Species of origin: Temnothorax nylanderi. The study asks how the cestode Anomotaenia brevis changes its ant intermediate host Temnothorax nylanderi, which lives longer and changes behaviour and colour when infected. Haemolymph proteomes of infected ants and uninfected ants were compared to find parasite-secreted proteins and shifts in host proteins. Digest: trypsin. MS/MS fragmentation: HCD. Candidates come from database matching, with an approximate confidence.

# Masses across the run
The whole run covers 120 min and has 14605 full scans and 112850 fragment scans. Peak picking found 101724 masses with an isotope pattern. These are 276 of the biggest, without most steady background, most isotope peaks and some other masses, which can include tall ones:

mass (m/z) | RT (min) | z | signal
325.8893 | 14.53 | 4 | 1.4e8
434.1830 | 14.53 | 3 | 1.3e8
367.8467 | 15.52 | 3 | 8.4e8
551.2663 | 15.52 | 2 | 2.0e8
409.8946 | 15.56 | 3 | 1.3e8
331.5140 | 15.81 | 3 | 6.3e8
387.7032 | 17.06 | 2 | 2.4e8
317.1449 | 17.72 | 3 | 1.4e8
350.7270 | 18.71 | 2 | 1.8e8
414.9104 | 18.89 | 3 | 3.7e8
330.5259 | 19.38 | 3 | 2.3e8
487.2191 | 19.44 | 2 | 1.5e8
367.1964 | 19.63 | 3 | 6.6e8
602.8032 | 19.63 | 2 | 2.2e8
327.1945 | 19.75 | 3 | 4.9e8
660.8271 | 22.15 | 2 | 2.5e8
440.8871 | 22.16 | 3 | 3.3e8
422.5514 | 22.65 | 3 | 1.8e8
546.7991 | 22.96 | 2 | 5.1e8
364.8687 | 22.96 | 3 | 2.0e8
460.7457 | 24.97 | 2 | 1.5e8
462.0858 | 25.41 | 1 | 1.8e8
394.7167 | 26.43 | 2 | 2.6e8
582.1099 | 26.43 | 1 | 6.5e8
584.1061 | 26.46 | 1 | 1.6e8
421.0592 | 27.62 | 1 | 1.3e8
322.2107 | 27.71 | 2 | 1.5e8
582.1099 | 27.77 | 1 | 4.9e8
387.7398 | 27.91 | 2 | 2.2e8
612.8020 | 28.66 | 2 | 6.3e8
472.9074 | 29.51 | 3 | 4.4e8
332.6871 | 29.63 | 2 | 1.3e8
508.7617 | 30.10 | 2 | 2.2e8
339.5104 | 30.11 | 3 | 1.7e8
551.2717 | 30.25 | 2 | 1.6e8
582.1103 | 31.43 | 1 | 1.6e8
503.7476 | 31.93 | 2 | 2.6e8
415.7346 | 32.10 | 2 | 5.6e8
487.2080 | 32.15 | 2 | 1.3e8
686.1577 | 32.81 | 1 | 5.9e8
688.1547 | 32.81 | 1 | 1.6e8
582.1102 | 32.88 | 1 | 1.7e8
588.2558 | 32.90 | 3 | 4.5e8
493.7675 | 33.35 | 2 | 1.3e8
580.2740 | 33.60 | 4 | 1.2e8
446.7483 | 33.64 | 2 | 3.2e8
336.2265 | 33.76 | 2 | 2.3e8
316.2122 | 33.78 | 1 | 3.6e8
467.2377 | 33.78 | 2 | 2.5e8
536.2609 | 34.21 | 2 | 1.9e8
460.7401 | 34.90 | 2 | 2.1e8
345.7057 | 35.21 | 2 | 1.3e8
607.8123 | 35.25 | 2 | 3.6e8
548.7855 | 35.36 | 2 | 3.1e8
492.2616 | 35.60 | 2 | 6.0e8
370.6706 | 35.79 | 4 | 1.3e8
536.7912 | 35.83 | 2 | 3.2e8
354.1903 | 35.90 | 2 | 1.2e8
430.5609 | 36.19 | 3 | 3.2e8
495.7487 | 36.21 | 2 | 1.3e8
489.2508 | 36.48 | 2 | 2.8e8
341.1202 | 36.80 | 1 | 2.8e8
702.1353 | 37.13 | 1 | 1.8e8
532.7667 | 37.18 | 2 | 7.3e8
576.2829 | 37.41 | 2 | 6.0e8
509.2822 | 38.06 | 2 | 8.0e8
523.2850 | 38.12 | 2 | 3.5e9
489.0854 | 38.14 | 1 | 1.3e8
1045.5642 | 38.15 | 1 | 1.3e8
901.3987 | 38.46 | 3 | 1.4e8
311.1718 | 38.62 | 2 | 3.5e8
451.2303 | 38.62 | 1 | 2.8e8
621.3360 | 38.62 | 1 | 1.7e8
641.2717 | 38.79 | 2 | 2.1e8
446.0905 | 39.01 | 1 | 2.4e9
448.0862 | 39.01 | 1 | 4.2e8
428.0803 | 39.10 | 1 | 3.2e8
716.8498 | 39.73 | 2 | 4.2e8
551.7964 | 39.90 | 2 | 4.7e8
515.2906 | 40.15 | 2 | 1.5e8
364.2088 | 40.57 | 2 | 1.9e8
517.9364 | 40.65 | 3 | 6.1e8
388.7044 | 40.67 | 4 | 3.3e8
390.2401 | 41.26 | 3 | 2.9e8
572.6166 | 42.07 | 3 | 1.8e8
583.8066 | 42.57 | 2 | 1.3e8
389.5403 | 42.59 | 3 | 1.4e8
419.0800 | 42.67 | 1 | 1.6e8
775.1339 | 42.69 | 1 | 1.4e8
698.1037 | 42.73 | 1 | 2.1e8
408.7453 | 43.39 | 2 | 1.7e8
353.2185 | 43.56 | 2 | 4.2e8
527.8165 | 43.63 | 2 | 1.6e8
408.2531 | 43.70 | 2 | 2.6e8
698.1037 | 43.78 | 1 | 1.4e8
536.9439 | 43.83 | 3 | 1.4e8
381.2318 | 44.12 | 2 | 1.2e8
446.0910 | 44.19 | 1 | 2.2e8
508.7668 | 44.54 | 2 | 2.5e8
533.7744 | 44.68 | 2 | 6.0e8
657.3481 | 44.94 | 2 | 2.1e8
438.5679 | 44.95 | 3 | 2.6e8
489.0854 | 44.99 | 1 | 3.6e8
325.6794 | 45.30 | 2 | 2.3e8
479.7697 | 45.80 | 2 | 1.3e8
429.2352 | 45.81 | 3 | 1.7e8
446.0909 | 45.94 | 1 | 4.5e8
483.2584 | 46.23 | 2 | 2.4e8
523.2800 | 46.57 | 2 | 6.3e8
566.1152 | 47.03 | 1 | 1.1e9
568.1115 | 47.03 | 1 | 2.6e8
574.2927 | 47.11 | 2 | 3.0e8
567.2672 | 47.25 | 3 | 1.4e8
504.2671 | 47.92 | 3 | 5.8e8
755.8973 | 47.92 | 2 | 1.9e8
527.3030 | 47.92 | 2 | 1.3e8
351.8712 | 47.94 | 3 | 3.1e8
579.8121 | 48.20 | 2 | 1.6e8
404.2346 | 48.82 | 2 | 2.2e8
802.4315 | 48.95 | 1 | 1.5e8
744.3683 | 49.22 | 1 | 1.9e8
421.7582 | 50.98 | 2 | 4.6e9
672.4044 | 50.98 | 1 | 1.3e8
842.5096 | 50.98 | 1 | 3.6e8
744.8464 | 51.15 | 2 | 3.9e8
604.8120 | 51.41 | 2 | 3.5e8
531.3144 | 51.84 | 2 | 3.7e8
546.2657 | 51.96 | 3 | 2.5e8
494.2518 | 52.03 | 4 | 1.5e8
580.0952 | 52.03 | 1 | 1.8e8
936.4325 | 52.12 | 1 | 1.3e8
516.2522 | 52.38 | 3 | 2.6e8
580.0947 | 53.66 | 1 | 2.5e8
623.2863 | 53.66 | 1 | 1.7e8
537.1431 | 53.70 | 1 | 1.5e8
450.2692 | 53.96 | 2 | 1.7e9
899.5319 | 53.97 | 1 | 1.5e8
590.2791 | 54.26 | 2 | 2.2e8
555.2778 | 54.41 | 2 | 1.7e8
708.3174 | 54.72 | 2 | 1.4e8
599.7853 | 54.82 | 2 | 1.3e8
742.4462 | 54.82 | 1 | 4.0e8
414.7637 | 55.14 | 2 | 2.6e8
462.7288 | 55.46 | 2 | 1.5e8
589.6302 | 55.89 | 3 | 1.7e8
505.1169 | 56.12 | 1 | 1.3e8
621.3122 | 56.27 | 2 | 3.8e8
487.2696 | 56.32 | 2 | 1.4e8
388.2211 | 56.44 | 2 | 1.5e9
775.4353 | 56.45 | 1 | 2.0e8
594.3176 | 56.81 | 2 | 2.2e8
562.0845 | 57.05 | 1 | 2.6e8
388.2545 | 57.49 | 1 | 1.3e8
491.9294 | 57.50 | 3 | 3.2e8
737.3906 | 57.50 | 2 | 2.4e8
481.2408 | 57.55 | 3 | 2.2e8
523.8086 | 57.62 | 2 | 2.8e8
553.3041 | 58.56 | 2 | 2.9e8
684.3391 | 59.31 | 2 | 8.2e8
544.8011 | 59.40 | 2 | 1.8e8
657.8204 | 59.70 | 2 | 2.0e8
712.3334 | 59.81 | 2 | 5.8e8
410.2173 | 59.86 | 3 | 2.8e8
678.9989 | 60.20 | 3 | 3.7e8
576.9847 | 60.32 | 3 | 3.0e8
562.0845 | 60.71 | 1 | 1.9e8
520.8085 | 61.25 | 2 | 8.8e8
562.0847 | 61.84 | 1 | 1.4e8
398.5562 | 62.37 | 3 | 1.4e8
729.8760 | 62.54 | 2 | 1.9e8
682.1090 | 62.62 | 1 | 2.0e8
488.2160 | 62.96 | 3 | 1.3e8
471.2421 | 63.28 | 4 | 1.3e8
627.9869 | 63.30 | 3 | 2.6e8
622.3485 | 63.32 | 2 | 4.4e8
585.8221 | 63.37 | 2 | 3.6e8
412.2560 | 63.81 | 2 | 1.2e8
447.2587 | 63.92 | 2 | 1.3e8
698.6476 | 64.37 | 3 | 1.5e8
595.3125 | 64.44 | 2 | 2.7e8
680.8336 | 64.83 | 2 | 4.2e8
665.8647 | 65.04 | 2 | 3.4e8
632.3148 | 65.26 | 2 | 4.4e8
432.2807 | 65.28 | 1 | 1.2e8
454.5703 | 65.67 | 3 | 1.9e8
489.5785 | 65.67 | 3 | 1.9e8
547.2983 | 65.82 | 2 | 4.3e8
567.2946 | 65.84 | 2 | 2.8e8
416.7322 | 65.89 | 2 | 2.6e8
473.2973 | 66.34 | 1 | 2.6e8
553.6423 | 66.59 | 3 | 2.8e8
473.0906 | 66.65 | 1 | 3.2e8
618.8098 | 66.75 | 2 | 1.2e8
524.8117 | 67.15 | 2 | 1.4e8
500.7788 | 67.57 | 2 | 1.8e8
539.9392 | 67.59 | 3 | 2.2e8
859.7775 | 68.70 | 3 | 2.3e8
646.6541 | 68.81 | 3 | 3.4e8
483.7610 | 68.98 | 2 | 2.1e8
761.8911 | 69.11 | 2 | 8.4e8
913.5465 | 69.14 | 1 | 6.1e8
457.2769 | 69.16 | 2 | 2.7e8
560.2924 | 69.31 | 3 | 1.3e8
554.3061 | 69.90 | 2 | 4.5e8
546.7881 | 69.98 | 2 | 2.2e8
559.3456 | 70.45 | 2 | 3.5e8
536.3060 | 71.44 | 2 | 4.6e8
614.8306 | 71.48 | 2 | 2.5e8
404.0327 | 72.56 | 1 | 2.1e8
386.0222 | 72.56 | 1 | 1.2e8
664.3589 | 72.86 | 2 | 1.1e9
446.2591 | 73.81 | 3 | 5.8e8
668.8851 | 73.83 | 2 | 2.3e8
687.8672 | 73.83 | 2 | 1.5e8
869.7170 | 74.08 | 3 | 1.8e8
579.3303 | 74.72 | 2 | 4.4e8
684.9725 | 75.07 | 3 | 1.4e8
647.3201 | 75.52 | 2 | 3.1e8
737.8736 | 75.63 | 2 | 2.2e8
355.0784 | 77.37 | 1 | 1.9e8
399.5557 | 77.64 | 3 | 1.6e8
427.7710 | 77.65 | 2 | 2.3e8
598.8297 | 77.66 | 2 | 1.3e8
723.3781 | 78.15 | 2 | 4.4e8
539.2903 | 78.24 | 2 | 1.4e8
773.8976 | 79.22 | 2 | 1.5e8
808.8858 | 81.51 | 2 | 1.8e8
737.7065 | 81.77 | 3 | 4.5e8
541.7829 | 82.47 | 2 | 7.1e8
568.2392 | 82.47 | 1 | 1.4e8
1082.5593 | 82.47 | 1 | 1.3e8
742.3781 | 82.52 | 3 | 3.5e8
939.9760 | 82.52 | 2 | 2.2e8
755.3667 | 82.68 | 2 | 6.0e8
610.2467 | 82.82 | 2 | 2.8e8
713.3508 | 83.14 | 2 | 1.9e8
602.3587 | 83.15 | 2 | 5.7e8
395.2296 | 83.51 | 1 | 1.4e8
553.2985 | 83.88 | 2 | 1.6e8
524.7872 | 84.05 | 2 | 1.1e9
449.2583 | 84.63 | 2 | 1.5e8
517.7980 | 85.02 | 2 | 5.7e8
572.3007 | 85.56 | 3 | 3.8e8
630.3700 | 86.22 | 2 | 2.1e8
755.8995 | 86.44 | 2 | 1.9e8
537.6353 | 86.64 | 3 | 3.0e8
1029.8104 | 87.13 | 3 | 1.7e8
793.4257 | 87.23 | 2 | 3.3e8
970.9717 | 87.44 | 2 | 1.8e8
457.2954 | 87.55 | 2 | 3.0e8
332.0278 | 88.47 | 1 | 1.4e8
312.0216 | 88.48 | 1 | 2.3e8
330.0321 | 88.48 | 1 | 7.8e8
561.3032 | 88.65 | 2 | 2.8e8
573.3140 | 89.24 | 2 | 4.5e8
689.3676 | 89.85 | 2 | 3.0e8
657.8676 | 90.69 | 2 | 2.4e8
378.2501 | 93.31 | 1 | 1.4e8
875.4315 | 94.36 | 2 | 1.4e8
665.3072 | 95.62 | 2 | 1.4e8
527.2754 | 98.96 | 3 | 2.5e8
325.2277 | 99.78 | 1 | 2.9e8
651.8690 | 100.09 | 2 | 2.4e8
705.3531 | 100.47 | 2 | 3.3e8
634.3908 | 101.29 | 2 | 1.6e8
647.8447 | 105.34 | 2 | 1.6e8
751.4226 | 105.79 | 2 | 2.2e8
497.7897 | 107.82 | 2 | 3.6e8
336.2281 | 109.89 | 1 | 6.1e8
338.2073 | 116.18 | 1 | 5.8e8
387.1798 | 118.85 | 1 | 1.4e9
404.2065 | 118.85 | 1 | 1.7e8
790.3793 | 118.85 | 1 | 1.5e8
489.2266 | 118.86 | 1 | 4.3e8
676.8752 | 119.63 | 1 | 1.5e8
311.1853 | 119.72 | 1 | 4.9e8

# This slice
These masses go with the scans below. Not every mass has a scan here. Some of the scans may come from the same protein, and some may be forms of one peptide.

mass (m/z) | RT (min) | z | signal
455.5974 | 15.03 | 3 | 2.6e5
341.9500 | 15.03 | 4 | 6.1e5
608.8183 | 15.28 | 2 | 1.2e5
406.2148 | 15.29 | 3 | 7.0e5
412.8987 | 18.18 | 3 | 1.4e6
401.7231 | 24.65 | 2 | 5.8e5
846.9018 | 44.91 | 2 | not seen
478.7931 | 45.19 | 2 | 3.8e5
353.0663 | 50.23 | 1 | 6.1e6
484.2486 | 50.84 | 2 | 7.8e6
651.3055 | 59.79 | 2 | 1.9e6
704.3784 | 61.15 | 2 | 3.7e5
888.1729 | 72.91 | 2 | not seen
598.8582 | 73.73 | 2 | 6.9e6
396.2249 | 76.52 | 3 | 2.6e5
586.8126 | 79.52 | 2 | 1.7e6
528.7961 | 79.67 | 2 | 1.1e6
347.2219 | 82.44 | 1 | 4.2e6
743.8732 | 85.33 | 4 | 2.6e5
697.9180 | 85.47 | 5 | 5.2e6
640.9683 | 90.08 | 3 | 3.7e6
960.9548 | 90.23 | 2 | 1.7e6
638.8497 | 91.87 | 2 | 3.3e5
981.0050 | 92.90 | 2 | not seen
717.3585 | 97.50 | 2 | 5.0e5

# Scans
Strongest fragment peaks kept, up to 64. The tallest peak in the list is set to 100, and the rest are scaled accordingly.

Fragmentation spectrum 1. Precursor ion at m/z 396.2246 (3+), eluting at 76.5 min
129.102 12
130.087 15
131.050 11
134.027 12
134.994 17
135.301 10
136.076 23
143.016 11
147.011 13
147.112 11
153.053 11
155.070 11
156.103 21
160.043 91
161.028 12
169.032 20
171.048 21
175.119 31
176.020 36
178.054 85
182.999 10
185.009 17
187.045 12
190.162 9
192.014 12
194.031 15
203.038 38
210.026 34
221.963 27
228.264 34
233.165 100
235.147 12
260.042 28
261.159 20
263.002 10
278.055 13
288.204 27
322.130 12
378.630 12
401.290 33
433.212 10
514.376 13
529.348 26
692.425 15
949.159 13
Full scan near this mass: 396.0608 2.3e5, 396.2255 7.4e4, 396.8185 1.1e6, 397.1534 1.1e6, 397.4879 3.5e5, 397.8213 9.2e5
Peptide call: no peptide assigned

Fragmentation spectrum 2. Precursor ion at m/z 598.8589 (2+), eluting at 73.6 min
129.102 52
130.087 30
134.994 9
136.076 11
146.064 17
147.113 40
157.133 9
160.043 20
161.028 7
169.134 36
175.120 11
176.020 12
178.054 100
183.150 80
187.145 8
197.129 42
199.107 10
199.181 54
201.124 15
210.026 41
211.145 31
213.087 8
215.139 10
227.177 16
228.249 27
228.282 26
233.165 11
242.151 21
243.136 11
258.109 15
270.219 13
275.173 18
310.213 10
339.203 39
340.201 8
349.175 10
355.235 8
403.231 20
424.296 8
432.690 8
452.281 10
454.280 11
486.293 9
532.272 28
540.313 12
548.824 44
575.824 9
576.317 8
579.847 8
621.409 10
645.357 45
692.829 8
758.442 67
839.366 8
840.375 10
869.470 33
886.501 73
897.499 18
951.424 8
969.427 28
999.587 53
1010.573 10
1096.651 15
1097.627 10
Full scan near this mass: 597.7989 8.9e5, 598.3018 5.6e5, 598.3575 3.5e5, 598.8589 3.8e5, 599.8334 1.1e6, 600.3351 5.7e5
Peptide call: VPLQLIEQGAK as its M+1 isotope
Estimated probability: 0.99
Protein: Liver carboxylesterase 2-like (LOC112464387, A0A6J1R2T6, Temnothorax curvispinosus)
Peak identities: y1-H2O at 129.102, y1-NH3 at 130.087, y1 at 147.113, a2 at 169.134, b2 at 197.129, y2-NH3 at 201.124, y3 at 275.173, b3 at 310.213, int. PLQ at 339.203, int. LQL at 355.235, y4 at 403.231, y5 at 532.272, y10-NH3++ at 540.313, y10++ at 548.824, y6 at 645.357, y7 at 758.442, y8-NH3 at 869.470, y8 at 886.501, y9 at 999.587

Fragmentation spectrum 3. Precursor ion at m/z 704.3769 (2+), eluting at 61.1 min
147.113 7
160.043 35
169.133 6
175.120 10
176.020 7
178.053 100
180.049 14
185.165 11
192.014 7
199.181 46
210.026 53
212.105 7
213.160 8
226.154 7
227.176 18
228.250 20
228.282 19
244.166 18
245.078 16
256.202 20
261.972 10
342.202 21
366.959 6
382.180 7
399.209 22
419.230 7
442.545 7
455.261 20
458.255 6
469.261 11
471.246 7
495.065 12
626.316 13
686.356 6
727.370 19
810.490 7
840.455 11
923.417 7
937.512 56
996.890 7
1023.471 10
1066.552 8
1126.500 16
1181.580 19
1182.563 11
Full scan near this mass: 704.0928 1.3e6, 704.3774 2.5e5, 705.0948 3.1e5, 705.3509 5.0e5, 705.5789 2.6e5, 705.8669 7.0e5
Peptide call: LLDEPLTGNPNPK
Estimated probability: 0.99
Protein: alpha-glucosidase (LOC112461689, A0A6J1QQH3, Temnothorax curvispinosus)
Peak identities: y1 at 147.113, a2 at 199.181, y2-H2O at 226.154, b2 at 227.176, y2 at 244.166, b3 at 342.202, y4 at 455.261, y9++ at 469.261, b4 at 471.246, y7 at 727.370, y8 at 840.455, y9 at 937.512, y10 at 1066.552, y11 at 1181.580

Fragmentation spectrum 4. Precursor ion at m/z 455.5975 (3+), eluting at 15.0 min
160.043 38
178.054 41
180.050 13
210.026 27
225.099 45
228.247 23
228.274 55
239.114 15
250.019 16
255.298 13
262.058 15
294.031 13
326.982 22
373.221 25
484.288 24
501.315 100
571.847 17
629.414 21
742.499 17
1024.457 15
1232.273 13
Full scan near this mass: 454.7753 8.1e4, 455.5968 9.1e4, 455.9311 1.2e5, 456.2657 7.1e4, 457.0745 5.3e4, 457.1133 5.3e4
Peptide call: SHGVNQLKPTRK
Estimated probability: 0.90
Protein: Ribosomal protein L15 (LOC112454030, A0A6J1PNR3, Temnothorax curvispinosus)
Peak identities: b2 at 225.099, b5-H2O++ at 239.114, y4-NH3 at 484.288, y4 at 501.315, y5 at 629.414, y6 at 742.499

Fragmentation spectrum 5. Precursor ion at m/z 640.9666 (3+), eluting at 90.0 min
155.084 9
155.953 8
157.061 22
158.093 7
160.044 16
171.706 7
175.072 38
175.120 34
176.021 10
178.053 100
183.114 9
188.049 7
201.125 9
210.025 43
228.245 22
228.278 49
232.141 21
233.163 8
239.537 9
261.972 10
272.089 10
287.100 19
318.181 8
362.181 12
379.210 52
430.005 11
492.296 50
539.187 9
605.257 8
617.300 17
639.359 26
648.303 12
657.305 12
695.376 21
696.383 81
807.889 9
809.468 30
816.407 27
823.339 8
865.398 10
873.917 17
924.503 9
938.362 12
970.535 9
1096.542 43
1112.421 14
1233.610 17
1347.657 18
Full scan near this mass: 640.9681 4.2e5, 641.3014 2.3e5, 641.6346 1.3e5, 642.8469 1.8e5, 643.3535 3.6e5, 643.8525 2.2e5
Peptide call: SSDGNLNHGDDLGFIFGR
Estimated probability: 0.99
Protein: Liver carboxylesterase 2-like (LOC112464387, A0A6J1R2T6, Temnothorax curvispinosus)
Peak identities: b2-H2O at 157.061, y1-NH3 at 158.093, b2 at 175.072, y1 at 175.120, y2 at 232.141, b3-H2O at 272.089, int. DGN at 287.100, int. LGF at 318.181, y3-NH3 at 362.181, y3 at 379.210, y4 at 492.296, y11++ at 617.300, y5 at 639.359, y6 at 696.383, y15-NH3++ at 807.889, y7 at 809.468, y15++ at 816.407, y16-NH3++ at 865.398, y16++ at 873.917, y8 at 924.503, y10 at 1096.542, b11 at 1112.421, y11 at 1233.610, y12 at 1347.657

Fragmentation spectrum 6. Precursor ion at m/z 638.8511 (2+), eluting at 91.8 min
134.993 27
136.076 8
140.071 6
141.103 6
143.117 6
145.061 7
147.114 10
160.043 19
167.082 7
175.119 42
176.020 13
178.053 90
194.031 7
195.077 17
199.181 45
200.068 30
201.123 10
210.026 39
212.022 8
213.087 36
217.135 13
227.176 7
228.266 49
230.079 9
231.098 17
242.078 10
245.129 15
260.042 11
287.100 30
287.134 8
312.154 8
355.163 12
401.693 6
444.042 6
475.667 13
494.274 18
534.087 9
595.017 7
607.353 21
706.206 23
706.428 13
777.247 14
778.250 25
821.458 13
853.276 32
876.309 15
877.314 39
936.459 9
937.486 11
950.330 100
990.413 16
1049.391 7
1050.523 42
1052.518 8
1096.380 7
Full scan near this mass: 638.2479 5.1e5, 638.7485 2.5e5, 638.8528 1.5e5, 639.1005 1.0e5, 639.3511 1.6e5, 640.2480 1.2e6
Peptide call: LLNDDVLAFTR
Estimated probability: 0.95
Protein: alpha-glucosidase (LOC112461689, A0A6J1QQH3, Temnothorax curvispinosus)
Peak identities: y1 at 175.119, a2 at 199.181, b2 at 227.176, y4 at 494.274, y5 at 607.353, y6 at 706.428, y7 at 821.458, y9 at 1050.523

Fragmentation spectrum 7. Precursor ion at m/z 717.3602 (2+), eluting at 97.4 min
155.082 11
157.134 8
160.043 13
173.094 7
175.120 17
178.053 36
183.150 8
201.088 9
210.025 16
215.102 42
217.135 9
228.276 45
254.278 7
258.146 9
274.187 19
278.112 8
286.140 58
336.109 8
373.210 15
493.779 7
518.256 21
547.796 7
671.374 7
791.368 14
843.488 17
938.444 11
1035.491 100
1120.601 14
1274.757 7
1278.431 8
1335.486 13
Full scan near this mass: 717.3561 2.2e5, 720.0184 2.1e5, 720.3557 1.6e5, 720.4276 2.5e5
Peptide call: VDAIPFLC(cam)EDVR
Estimated probability: 0.99
Protein: alpha-glucosidase (LOC112461689, A0A6J1QQH3, Temnothorax curvispinosus)
Peak identities: y1 at 175.120, b2 at 215.102, a3 at 258.146, y2 at 274.187, b3 at 286.140, y4 at 518.256, y6 at 791.368, y7 at 938.444, y8 at 1035.491

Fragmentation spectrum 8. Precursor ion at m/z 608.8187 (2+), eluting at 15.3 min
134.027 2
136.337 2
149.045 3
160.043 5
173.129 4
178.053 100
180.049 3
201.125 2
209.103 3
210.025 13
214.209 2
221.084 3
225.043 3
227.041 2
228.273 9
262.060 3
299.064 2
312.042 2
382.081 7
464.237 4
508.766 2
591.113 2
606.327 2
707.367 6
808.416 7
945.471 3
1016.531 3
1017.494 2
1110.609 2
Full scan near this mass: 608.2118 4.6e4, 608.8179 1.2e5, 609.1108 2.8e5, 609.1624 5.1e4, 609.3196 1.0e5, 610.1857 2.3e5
Peptide call: TVAHTTATSATR
Estimated probability: 0.90
Protein: Mesocentin-like isoform X3 (LOC112466422, A0A6J1R5H1, Temnothorax curvispinosus)
Peak identities: a2 at 173.129, b2 at 201.125, y9-H2O++ at 464.237, y10++ at 508.766, y6 at 606.327, y7 at 707.367, y8 at 808.416, y9 at 945.471, y10 at 1016.531

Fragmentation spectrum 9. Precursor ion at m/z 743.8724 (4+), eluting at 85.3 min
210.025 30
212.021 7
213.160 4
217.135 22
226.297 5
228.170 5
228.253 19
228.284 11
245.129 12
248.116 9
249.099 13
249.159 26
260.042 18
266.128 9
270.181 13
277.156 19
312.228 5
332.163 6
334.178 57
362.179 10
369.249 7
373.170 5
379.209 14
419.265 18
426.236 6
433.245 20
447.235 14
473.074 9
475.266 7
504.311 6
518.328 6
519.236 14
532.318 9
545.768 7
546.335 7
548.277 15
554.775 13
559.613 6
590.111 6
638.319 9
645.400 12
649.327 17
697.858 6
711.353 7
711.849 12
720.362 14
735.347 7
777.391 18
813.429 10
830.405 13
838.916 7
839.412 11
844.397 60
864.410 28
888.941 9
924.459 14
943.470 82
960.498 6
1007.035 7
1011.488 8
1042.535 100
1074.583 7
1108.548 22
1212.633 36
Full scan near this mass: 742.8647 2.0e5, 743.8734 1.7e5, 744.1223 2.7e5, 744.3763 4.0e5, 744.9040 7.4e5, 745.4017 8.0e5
Peptide call: QHLIFTAETHNFPTGVAPFSGATTGTGGR
Estimated probability: 0.90
Protein: Phosphoribosylformylglycinamidine synthase-like (LOC112453733, A0A6J1PL82, Temnothorax curvispinosus)
Peak identities: b2-H2O at 248.116, b2-NH3 at 249.099, b2 at 266.128, int. PFS at 332.163, b3-NH3 at 362.179, b3 at 379.209, int. PTGVA at 426.236, int. IFTA at 433.245, y5 at 447.235, b4-NH3 at 475.266, y12-H2O++ at 545.768, y6 at 548.277, y12++ at 554.775, b11-NH3++ at 638.319, y7 at 649.327, b12-H2O++ at 711.353, b12-NH3++ at 711.849, y8 at 720.362, y9 at 777.391, b15-H2O++ at 838.916, b15-NH3++ at 839.412, y10 at 864.410, b16-NH3++ at 888.941, b17-NH3++ at 924.459, y11 at 1011.488, y12 at 1108.548

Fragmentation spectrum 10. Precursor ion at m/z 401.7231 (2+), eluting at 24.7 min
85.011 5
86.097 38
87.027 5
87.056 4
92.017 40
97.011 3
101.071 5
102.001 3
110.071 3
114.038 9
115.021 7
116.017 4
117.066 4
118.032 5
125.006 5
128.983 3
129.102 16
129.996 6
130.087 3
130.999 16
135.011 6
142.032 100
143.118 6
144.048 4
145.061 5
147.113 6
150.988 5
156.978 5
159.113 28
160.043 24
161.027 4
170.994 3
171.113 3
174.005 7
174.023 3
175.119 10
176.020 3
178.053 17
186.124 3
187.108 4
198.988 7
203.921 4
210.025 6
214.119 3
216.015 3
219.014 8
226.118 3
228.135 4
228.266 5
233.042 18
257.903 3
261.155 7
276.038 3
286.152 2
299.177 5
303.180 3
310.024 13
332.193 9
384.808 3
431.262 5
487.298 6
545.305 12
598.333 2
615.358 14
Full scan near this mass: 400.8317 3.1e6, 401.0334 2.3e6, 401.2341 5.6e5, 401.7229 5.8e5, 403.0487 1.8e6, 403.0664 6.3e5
Peptide call: SGLNVANK
Estimated probability: 0.90
Protein: Liver carboxylesterase 2-like (LOC112464387, A0A6J1R2T6, Temnothorax curvispinosus)
Peak identities: imm L/I at 86.097, imm N at 87.056, a2 at 117.066, y1-H2O at 129.102, y1-NH3 at 130.087, b2 at 145.061, y1 at 147.113, y2 at 261.155, y3 at 332.193, y4 at 431.262, y5 at 545.305

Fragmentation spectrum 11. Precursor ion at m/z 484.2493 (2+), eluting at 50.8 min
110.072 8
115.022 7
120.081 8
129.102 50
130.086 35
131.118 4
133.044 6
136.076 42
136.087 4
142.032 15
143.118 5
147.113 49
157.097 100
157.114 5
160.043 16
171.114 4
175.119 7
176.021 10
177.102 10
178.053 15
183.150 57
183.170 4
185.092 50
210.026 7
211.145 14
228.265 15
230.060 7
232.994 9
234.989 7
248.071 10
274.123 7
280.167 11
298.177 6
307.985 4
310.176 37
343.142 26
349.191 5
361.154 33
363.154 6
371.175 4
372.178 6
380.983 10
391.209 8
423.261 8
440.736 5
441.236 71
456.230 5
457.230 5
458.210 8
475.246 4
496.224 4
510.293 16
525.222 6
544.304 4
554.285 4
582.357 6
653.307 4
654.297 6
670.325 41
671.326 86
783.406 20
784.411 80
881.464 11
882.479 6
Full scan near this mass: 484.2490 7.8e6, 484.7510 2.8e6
Peptide call: SPIC(cam)SLYK
Estimated probability: 0.99
Protein: Liver carboxylesterase 2-like (LOC112464387, A0A6J1R2T6, Temnothorax curvispinosus)
Peak identities: y1-H2O at 129.102, y1-NH3 at 130.086, imm C(cam) at 133.044, imm Y at 136.076, y1 at 147.113, a2 at 157.097, b2 at 185.092, b3-H2O at 280.167, b3 at 298.177, y2 at 310.176, int. IC(cam)S-H2O at 343.142, int. IC(cam)S at 361.154, int. PIC(cam) at 371.175, y3 at 423.261, y7++ at 440.736, b4 at 458.210, parent-H2O++ at 475.246, y4 at 510.293, y5 at 670.325, y6 at 783.406

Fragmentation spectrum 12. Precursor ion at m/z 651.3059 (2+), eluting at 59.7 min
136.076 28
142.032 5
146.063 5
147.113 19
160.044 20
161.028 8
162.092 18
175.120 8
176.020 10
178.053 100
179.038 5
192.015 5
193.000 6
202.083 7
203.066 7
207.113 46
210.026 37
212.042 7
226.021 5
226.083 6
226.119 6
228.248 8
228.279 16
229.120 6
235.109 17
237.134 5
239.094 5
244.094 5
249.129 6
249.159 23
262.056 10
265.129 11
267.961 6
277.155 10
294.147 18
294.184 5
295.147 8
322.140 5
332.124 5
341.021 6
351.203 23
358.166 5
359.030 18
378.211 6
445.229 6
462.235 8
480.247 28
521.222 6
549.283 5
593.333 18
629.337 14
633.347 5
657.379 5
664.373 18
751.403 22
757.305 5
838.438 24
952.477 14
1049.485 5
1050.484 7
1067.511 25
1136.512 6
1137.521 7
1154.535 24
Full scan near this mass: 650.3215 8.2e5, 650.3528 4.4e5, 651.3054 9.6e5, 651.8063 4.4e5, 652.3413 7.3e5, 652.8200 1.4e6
Peptide call: FSDNSSAIEGFK
Estimated probability: 0.99
Protein: Phosphoribosylformylglycinamidine synthase-like (LOC112453733, A0A6J1PL82, Temnothorax curvispinosus)
Peak identities: y1 at 147.113, int. NS at 202.083, int. SD at 203.066, a2 at 207.113, b2 at 235.109, y2-NH3 at 277.155, y2 at 294.184, a3 at 322.140, b3-H2O at 332.124, y3 at 351.203, y4-H2O at 462.235, y4 at 480.247, y5 at 593.333, y6 at 664.373, y7 at 751.403, y8 at 838.438, y9 at 952.477, y10-H2O at 1049.485, y10-NH3 at 1050.484, y10 at 1067.511, y11-H2O at 1136.512, y11-NH3 at 1137.521, y11 at 1154.535

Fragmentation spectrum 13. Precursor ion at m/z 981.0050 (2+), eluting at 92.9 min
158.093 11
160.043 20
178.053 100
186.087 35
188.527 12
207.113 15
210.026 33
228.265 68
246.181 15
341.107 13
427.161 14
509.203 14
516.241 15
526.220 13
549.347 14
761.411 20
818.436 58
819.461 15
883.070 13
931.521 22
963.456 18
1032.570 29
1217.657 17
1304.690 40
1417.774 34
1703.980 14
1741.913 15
Peptide call: NADGSVLSNATLGPDGFVVK
Estimated probability: 0.99
Protein: Mesocentin-like isoform X3 (LOC112466422, A0A6J1R5H1, Temnothorax curvispinosus)
Peak identities: a2 at 158.093, b2 at 186.087, y2 at 246.181, b4-NH3 at 341.107, b5-H2O at 427.161, int. PDGFV at 516.241, b6-H2O at 526.220, y5 at 549.347, y7 at 761.411, y8 at 818.436, y9 at 931.521, y10 at 1032.570, y12 at 1217.657, y13 at 1304.690, y14 at 1417.774

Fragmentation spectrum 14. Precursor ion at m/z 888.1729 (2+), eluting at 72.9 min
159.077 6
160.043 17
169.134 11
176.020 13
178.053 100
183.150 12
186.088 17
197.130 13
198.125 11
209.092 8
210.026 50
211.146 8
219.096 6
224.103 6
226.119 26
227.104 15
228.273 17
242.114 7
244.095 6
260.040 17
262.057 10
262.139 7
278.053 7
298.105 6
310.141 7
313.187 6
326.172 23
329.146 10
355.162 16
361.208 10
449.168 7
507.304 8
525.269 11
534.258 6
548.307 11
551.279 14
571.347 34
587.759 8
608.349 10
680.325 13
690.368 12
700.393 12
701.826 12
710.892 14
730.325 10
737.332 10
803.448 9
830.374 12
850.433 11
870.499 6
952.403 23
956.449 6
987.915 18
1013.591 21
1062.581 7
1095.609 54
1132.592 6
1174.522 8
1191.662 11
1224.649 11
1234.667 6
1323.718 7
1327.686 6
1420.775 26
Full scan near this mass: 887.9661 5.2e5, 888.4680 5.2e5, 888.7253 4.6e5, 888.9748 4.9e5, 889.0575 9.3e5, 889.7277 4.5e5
Peptide call: unknown

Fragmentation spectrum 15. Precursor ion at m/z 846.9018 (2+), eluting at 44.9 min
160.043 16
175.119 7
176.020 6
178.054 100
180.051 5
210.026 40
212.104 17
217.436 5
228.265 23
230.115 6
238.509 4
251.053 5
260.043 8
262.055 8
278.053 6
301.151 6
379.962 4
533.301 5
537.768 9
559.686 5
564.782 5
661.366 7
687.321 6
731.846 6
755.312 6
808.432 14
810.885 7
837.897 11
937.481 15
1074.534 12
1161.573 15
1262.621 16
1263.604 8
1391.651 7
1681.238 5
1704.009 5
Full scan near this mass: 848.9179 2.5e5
Peptide call: ASAAETSHEFQTLGSR as its M+1 isotope
Estimated probability: 0.99
Protein: Protein yellow-like (LOC112460602, A0A6J1QIX9, Temnothorax curvispinosus)
Peak identities: y1 at 175.119, b3-H2O at 212.104, b3 at 230.115, b4 at 301.151, y5 at 533.301, y9++ at 537.768, y6 at 661.366, b13++ at 687.321, y13++ at 731.846, y7 at 808.432, y15++ at 810.885, parent-NH3++ at 837.897, y8 at 937.481, y9 at 1074.534, y10 at 1161.573, y11 at 1262.621, y12 at 1391.651

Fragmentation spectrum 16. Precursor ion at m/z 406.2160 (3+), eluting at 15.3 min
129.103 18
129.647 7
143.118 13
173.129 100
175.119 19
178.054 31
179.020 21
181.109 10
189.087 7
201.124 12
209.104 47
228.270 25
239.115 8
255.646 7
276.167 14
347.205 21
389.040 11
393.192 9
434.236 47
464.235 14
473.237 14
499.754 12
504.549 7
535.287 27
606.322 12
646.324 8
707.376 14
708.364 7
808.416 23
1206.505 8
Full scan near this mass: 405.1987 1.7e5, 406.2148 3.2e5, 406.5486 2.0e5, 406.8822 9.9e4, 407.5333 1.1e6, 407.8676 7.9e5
The same neutral mass as scan 8, at another charge and at about the same time. Recurring here: that scan's b2, y6, y7 and y8.
Peptide call: TVAHTTATSATR
Estimated probability: 0.99
Protein: Mesocentin-like isoform X3 (LOC112466422, A0A6J1R5H1, Temnothorax curvispinosus)
Peak identities: a2 at 173.129, y1 at 175.119, int. AH-CO at 181.109, int. TS at 189.087, b2 at 201.124, int. AH at 209.104, int. HT at 239.115, y2 at 276.167, y3 at 347.205, y4 at 434.236, y9-H2O++ at 464.235, y9++ at 473.237, y10-H2O++ at 499.754, y5 at 535.287, y6 at 606.322, y7 at 707.376, y8 at 808.416

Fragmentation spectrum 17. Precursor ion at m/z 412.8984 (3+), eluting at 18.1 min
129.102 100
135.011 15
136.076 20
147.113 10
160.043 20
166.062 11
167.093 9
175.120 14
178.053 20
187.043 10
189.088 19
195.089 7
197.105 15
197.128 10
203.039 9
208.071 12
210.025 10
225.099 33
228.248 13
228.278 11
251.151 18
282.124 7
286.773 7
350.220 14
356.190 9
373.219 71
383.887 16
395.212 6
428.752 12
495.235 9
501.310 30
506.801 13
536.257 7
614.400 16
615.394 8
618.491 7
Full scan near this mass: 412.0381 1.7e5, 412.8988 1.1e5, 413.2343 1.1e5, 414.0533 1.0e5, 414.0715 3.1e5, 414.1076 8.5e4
Compared with scan 4, this peptide measures about 128.10 Da lighter. Shared peaks include that scan's b2. Moved by the same mass: that scan's y4 to 373.219 (y3 here), y5 to 501.310 (y4 here), y6 to 614.400 (y5 here).
Peptide call: SHGVNQLKPTR
Estimated probability: 0.99
Protein: Ribosomal protein L15 (LOC112454030, A0A6J1PNR3, Temnothorax curvispinosus)
Peak identities: y1 at 175.120, a2 at 197.105, b2 at 225.099, b3 at 282.124, y3-NH3 at 356.190, y3 at 373.219, y10+++ at 383.887, y7++ at 428.752, b5 at 495.235, y4 at 501.310, y9++ at 506.801, y5 at 614.400

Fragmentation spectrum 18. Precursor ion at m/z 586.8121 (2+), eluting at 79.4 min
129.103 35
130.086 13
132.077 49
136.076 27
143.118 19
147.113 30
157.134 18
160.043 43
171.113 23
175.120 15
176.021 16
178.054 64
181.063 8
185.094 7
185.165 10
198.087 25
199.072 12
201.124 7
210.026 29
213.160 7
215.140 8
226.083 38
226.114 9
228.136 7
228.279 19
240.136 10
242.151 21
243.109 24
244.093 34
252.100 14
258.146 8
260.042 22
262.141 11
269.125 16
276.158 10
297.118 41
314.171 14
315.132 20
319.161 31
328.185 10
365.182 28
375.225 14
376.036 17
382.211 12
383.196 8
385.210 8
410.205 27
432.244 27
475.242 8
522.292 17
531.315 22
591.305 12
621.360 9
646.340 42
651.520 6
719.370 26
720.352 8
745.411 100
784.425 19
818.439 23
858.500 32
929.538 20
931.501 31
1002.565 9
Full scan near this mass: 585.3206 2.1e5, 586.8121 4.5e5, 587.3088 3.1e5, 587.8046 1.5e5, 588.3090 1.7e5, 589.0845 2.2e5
Peptide call: ENAIVDVLGDK
Estimated probability: 0.99
Protein: Phosphoribosylformylglycinamidine synthase-like (LOC112453733, A0A6J1PL82, Temnothorax curvispinosus)
Peak identities: y1-H2O at 129.103, y1-NH3 at 130.086, y1 at 147.113, b2-H2O at 226.083, b2 at 244.093, y2 at 262.141, b3-H2O at 297.118, int. VDV at 314.171, b3 at 315.132, y3 at 319.161, int. IVD at 328.185, int. DVLG at 385.210, b4-H2O at 410.205, y4 at 432.244, y10++ at 522.292, y5 at 531.315, y6 at 646.340, y7 at 745.411, y8 at 858.500, y9 at 929.538
Likely interfering peptide: GLALVQSLSER, charge 2, m/z 586.84; its peaks: b2 at 171.113, y1 at 175.120, b3 at 242.151, y6 at 719.370, y7 at 818.439, y9 at 1002.565

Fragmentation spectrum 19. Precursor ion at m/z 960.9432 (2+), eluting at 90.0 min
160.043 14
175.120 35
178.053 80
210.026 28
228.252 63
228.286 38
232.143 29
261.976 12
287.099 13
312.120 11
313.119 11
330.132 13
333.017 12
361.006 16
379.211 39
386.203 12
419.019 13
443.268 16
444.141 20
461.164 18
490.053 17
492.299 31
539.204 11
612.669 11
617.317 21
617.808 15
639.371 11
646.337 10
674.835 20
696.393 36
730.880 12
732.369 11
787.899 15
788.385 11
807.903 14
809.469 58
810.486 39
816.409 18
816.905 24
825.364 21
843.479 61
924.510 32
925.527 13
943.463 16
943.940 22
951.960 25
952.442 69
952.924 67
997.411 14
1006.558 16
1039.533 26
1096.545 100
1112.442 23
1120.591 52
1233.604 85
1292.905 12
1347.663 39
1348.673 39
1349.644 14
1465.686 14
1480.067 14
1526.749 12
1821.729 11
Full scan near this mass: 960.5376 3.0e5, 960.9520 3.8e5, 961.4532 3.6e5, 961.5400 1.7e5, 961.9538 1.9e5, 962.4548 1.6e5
Same neutral mass as scan 5, in a different charge state and at about the same time. The peaks in common include scan 5's y5, y6, y7, y8, y10, y11, y12 and y15++.
Peptide call: SSDGNLNHGDDLGFIFGR
Estimated probability: 0.99
Protein: Liver carboxylesterase 2-like (LOC112464387, A0A6J1R2T6, Temnothorax curvispinosus)
Peak identities: y1 at 175.120, y2 at 232.143, y3 at 379.211, b5-NH3 at 444.141, b5 at 461.164, y4 at 492.299, y11++ at 617.317, y5 at 639.371, y6 at 696.393, y13++ at 730.880, y14++ at 787.899, y15-NH3++ at 807.903, y7 at 809.469, y15++ at 816.409, y15++ M+1 at 816.905, b8 at 825.364, y8 at 924.510, parent-H2O++ at 951.960, parent-NH3++ at 952.442, b10 at 997.411, y9 at 1039.533, y10 at 1096.545, b11 at 1112.442, y11 at 1233.604, y12 at 1347.663, y12 M+1 at 1348.673

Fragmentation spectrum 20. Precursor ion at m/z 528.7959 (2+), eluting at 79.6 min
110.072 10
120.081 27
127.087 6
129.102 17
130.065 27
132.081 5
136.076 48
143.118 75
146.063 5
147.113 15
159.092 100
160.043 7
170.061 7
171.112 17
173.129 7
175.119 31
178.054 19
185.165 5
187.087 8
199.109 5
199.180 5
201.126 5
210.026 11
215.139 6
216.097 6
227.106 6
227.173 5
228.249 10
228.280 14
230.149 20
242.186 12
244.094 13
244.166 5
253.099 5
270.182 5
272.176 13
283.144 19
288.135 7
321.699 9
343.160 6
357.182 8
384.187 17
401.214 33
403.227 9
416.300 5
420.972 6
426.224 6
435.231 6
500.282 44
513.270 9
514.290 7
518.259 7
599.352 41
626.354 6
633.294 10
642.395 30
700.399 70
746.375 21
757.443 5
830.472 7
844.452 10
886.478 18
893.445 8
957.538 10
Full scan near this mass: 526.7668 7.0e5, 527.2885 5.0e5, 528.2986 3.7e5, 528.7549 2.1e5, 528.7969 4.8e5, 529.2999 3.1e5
Peptide call: GLWTVVPER
Estimated probability: 0.99
Protein: Liver carboxylesterase 2-like (LOC112464387, A0A6J1R2T6, Temnothorax curvispinosus)
Peak identities: a2 at 143.118, imm W at 159.092, b2 at 171.112, y1 at 175.119, int. WT at 288.135, y3-NH3 at 384.187, y3 at 401.214, y7-NH3++ at 435.231, y4 at 500.282, y5 at 599.352, y6 at 700.399, y7 at 886.478

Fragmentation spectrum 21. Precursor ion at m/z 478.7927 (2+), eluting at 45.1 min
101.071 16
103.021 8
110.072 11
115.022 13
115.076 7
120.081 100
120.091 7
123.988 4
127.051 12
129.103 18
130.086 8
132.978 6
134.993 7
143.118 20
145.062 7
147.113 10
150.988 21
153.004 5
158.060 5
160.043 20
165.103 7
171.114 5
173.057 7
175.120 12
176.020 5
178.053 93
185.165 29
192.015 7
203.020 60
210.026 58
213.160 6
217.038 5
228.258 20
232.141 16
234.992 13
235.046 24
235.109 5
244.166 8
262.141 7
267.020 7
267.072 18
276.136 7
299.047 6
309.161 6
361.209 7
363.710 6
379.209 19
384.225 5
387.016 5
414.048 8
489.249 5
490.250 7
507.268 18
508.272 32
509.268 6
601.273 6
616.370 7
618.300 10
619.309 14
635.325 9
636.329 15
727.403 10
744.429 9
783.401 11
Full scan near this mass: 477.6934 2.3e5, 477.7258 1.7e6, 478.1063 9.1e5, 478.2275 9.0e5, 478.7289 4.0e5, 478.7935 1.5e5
Peptide call: VIQGVVVDK
Estimated probability: 0.80
Protein: Mesocentin-like isoform X3 (LOC112466422, A0A6J1R5H1, Temnothorax curvispinosus), if the peptide is right
Peak identities: imm Q at 101.071, y1-H2O at 129.103, y1-NH3 at 130.086, y1 at 147.113, a2 at 185.165, b2 at 213.160, y2 at 262.141, y3 at 361.209, y7-H2O++ at 363.710, y6 at 616.370, y7-NH3 at 727.403, y7 at 744.429

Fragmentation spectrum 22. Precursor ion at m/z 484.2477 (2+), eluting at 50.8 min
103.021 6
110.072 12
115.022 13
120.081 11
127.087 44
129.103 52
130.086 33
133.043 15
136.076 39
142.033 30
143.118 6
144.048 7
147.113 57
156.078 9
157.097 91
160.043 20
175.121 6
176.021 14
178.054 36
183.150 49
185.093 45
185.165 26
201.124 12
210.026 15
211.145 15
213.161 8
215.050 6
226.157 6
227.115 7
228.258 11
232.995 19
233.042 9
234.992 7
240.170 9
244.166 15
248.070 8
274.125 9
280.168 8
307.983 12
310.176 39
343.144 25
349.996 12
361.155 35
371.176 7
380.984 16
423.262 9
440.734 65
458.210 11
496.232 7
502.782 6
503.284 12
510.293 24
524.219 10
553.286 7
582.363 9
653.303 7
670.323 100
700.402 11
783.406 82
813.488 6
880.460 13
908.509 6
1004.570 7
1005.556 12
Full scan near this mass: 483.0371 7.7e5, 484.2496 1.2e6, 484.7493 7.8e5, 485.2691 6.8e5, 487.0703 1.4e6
The same precursor as scan 11 and at about the same time. Shared peaks include that scan's b4, y1, y2, y3, y4, y5, y6 and y7++.
Peptide call: SPIC(cam)SLYK
Estimated probability: 0.90
Protein: Liver carboxylesterase 2-like (LOC112464387, A0A6J1R2T6, Temnothorax curvispinosus)
Peak identities: y1-H2O at 129.103, y1-NH3 at 130.086, imm C(cam) at 133.043, imm Y at 136.076, y1 at 147.113, a2 at 157.097, int. PI-CO at 183.150, b2 at 185.093, int. SL at 201.124, int. PI at 211.145, int. C(cam)S at 248.070, b3-H2O at 280.168, y2 at 310.176, int. IC(cam)S-H2O at 343.144, int. IC(cam)S at 361.155, int. PIC(cam) at 371.176, y3 at 423.262, y7++ at 440.734, b4 at 458.210, y4 at 510.293, int. C(cam)SLY at 524.219, y5-NH3 at 653.303, y5 at 670.323, y6 at 783.406, y7 at 880.460

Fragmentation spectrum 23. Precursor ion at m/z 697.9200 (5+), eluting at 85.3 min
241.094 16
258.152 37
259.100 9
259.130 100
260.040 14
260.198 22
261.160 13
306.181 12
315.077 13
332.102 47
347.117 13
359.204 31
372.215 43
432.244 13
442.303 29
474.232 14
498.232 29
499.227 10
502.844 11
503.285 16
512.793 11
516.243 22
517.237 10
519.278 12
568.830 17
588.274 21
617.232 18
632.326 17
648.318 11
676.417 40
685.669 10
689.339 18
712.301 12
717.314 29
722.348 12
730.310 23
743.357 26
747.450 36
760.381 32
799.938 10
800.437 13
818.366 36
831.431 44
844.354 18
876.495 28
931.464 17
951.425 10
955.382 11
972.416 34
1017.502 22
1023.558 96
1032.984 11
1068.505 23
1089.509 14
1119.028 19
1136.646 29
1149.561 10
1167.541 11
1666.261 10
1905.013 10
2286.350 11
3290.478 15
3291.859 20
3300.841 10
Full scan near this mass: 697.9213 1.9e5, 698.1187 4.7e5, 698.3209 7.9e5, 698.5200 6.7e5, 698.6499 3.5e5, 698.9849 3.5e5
Peptide call: no confident match

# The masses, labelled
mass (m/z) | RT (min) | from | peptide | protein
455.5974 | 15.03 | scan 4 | SHGVNQLKPTRK | Ribosomal protein L15 (A0A6J1PNR3)
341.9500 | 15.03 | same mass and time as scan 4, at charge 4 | SHGVNQLKPTRK | Ribosomal protein L15 (A0A6J1PNR3)
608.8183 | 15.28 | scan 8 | TVAHTTATSATR | Mesocentin-like isoform X3 (A0A6J1R5H1)
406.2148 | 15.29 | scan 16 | TVAHTTATSATR | Mesocentin-like isoform X3 (A0A6J1R5H1)
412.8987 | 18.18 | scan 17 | SHGVNQLKPTR | Ribosomal protein L15 (A0A6J1PNR3)
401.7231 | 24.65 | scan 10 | SGLNVANK | Liver carboxylesterase 2-like (A0A6J1R2T6)
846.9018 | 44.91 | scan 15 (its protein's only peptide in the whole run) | ASAAETSHEFQTLGSR as its M+1 isotope | Protein yellow-like (A0A6J1QIX9) (rests on one peptide)
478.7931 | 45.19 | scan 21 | VIQGVVVDK (uncertain) | Mesocentin-like isoform X3 (A0A6J1R5H1), if the peptide is right
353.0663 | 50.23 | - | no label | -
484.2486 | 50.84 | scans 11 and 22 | SPIC(cam)SLYK | Liver carboxylesterase 2-like (A0A6J1R2T6)
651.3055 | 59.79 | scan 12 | FSDNSSAIEGFK | Phosphoribosylformylglycinamidine synthase-like (A0A6J1PL82)
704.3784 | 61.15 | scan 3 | LLDEPLTGNPNPK | alpha-glucosidase (A0A6J1QQH3)
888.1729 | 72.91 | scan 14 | no label | -
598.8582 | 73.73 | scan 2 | VPLQLIEQGAK as its M+1 isotope | Liver carboxylesterase 2-like (A0A6J1R2T6)
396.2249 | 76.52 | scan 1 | no label | -
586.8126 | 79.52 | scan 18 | ENAIVDVLGDK | Phosphoribosylformylglycinamidine synthase-like (A0A6J1PL82)
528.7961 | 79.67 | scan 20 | GLWTVVPER | Liver carboxylesterase 2-like (A0A6J1R2T6)
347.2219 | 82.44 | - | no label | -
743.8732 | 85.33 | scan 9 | QHLIFTAETHNFPTGVAPFSGATTGTGGR | Phosphoribosylformylglycinamidine synthase-like (A0A6J1PL82)
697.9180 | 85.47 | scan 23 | no label | -
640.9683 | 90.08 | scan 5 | SSDGNLNHGDDLGFIFGR | Liver carboxylesterase 2-like (A0A6J1R2T6)
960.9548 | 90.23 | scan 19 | SSDGNLNHGDDLGFIFGR | Liver carboxylesterase 2-like (A0A6J1R2T6)
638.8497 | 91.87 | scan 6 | LLNDDVLAFTR | alpha-glucosidase (A0A6J1QQH3)
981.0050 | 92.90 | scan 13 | NADGSVLSNATLGPDGFVVK | Mesocentin-like isoform X3 (A0A6J1R5H1)
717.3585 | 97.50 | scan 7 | VDAIPFLC(cam)EDVR | alpha-glucosidase (A0A6J1QQH3)

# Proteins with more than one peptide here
- Scans 2, 5, 10, 11, 19, 20 and 22: 5 peptides of Liver carboxylesterase 2-like (LOC112464387, A0A6J1R2T6, Temnothorax curvispinosus). These scans cover residues 491-508, 594-602, 605-623 and 643-650 of its 683 residues.
- Scans 3, 6 and 7: 3 peptides of alpha-glucosidase (LOC112461689, A0A6J1QQH3, Temnothorax curvispinosus). These scans cover residues 224-248 and 485-495 of its 565 residues.
- Scans 4 and 17: 2 peptides of Ribosomal protein L15 (LOC112454030, A0A6J1PNR3, Temnothorax curvispinosus). These scans cover residues 86-97 of its 204 residues.
- Scans 8, 13 and 16: 2 peptides of Mesocentin-like isoform X3 (LOC112466422, A0A6J1R5H1, Temnothorax curvispinosus). These scans cover residues 884-903 and 1556-1567 of its 1751 residues. Scan 21 may belong here too.
- Scans 9, 12 and 18: 3 peptides of Phosphoribosylformylglycinamidine synthase-like (LOC112453733, A0A6J1PL82, Temnothorax curvispinosus). These scans cover residues 144-154, 275-286 and 308-336 of its 372 residues.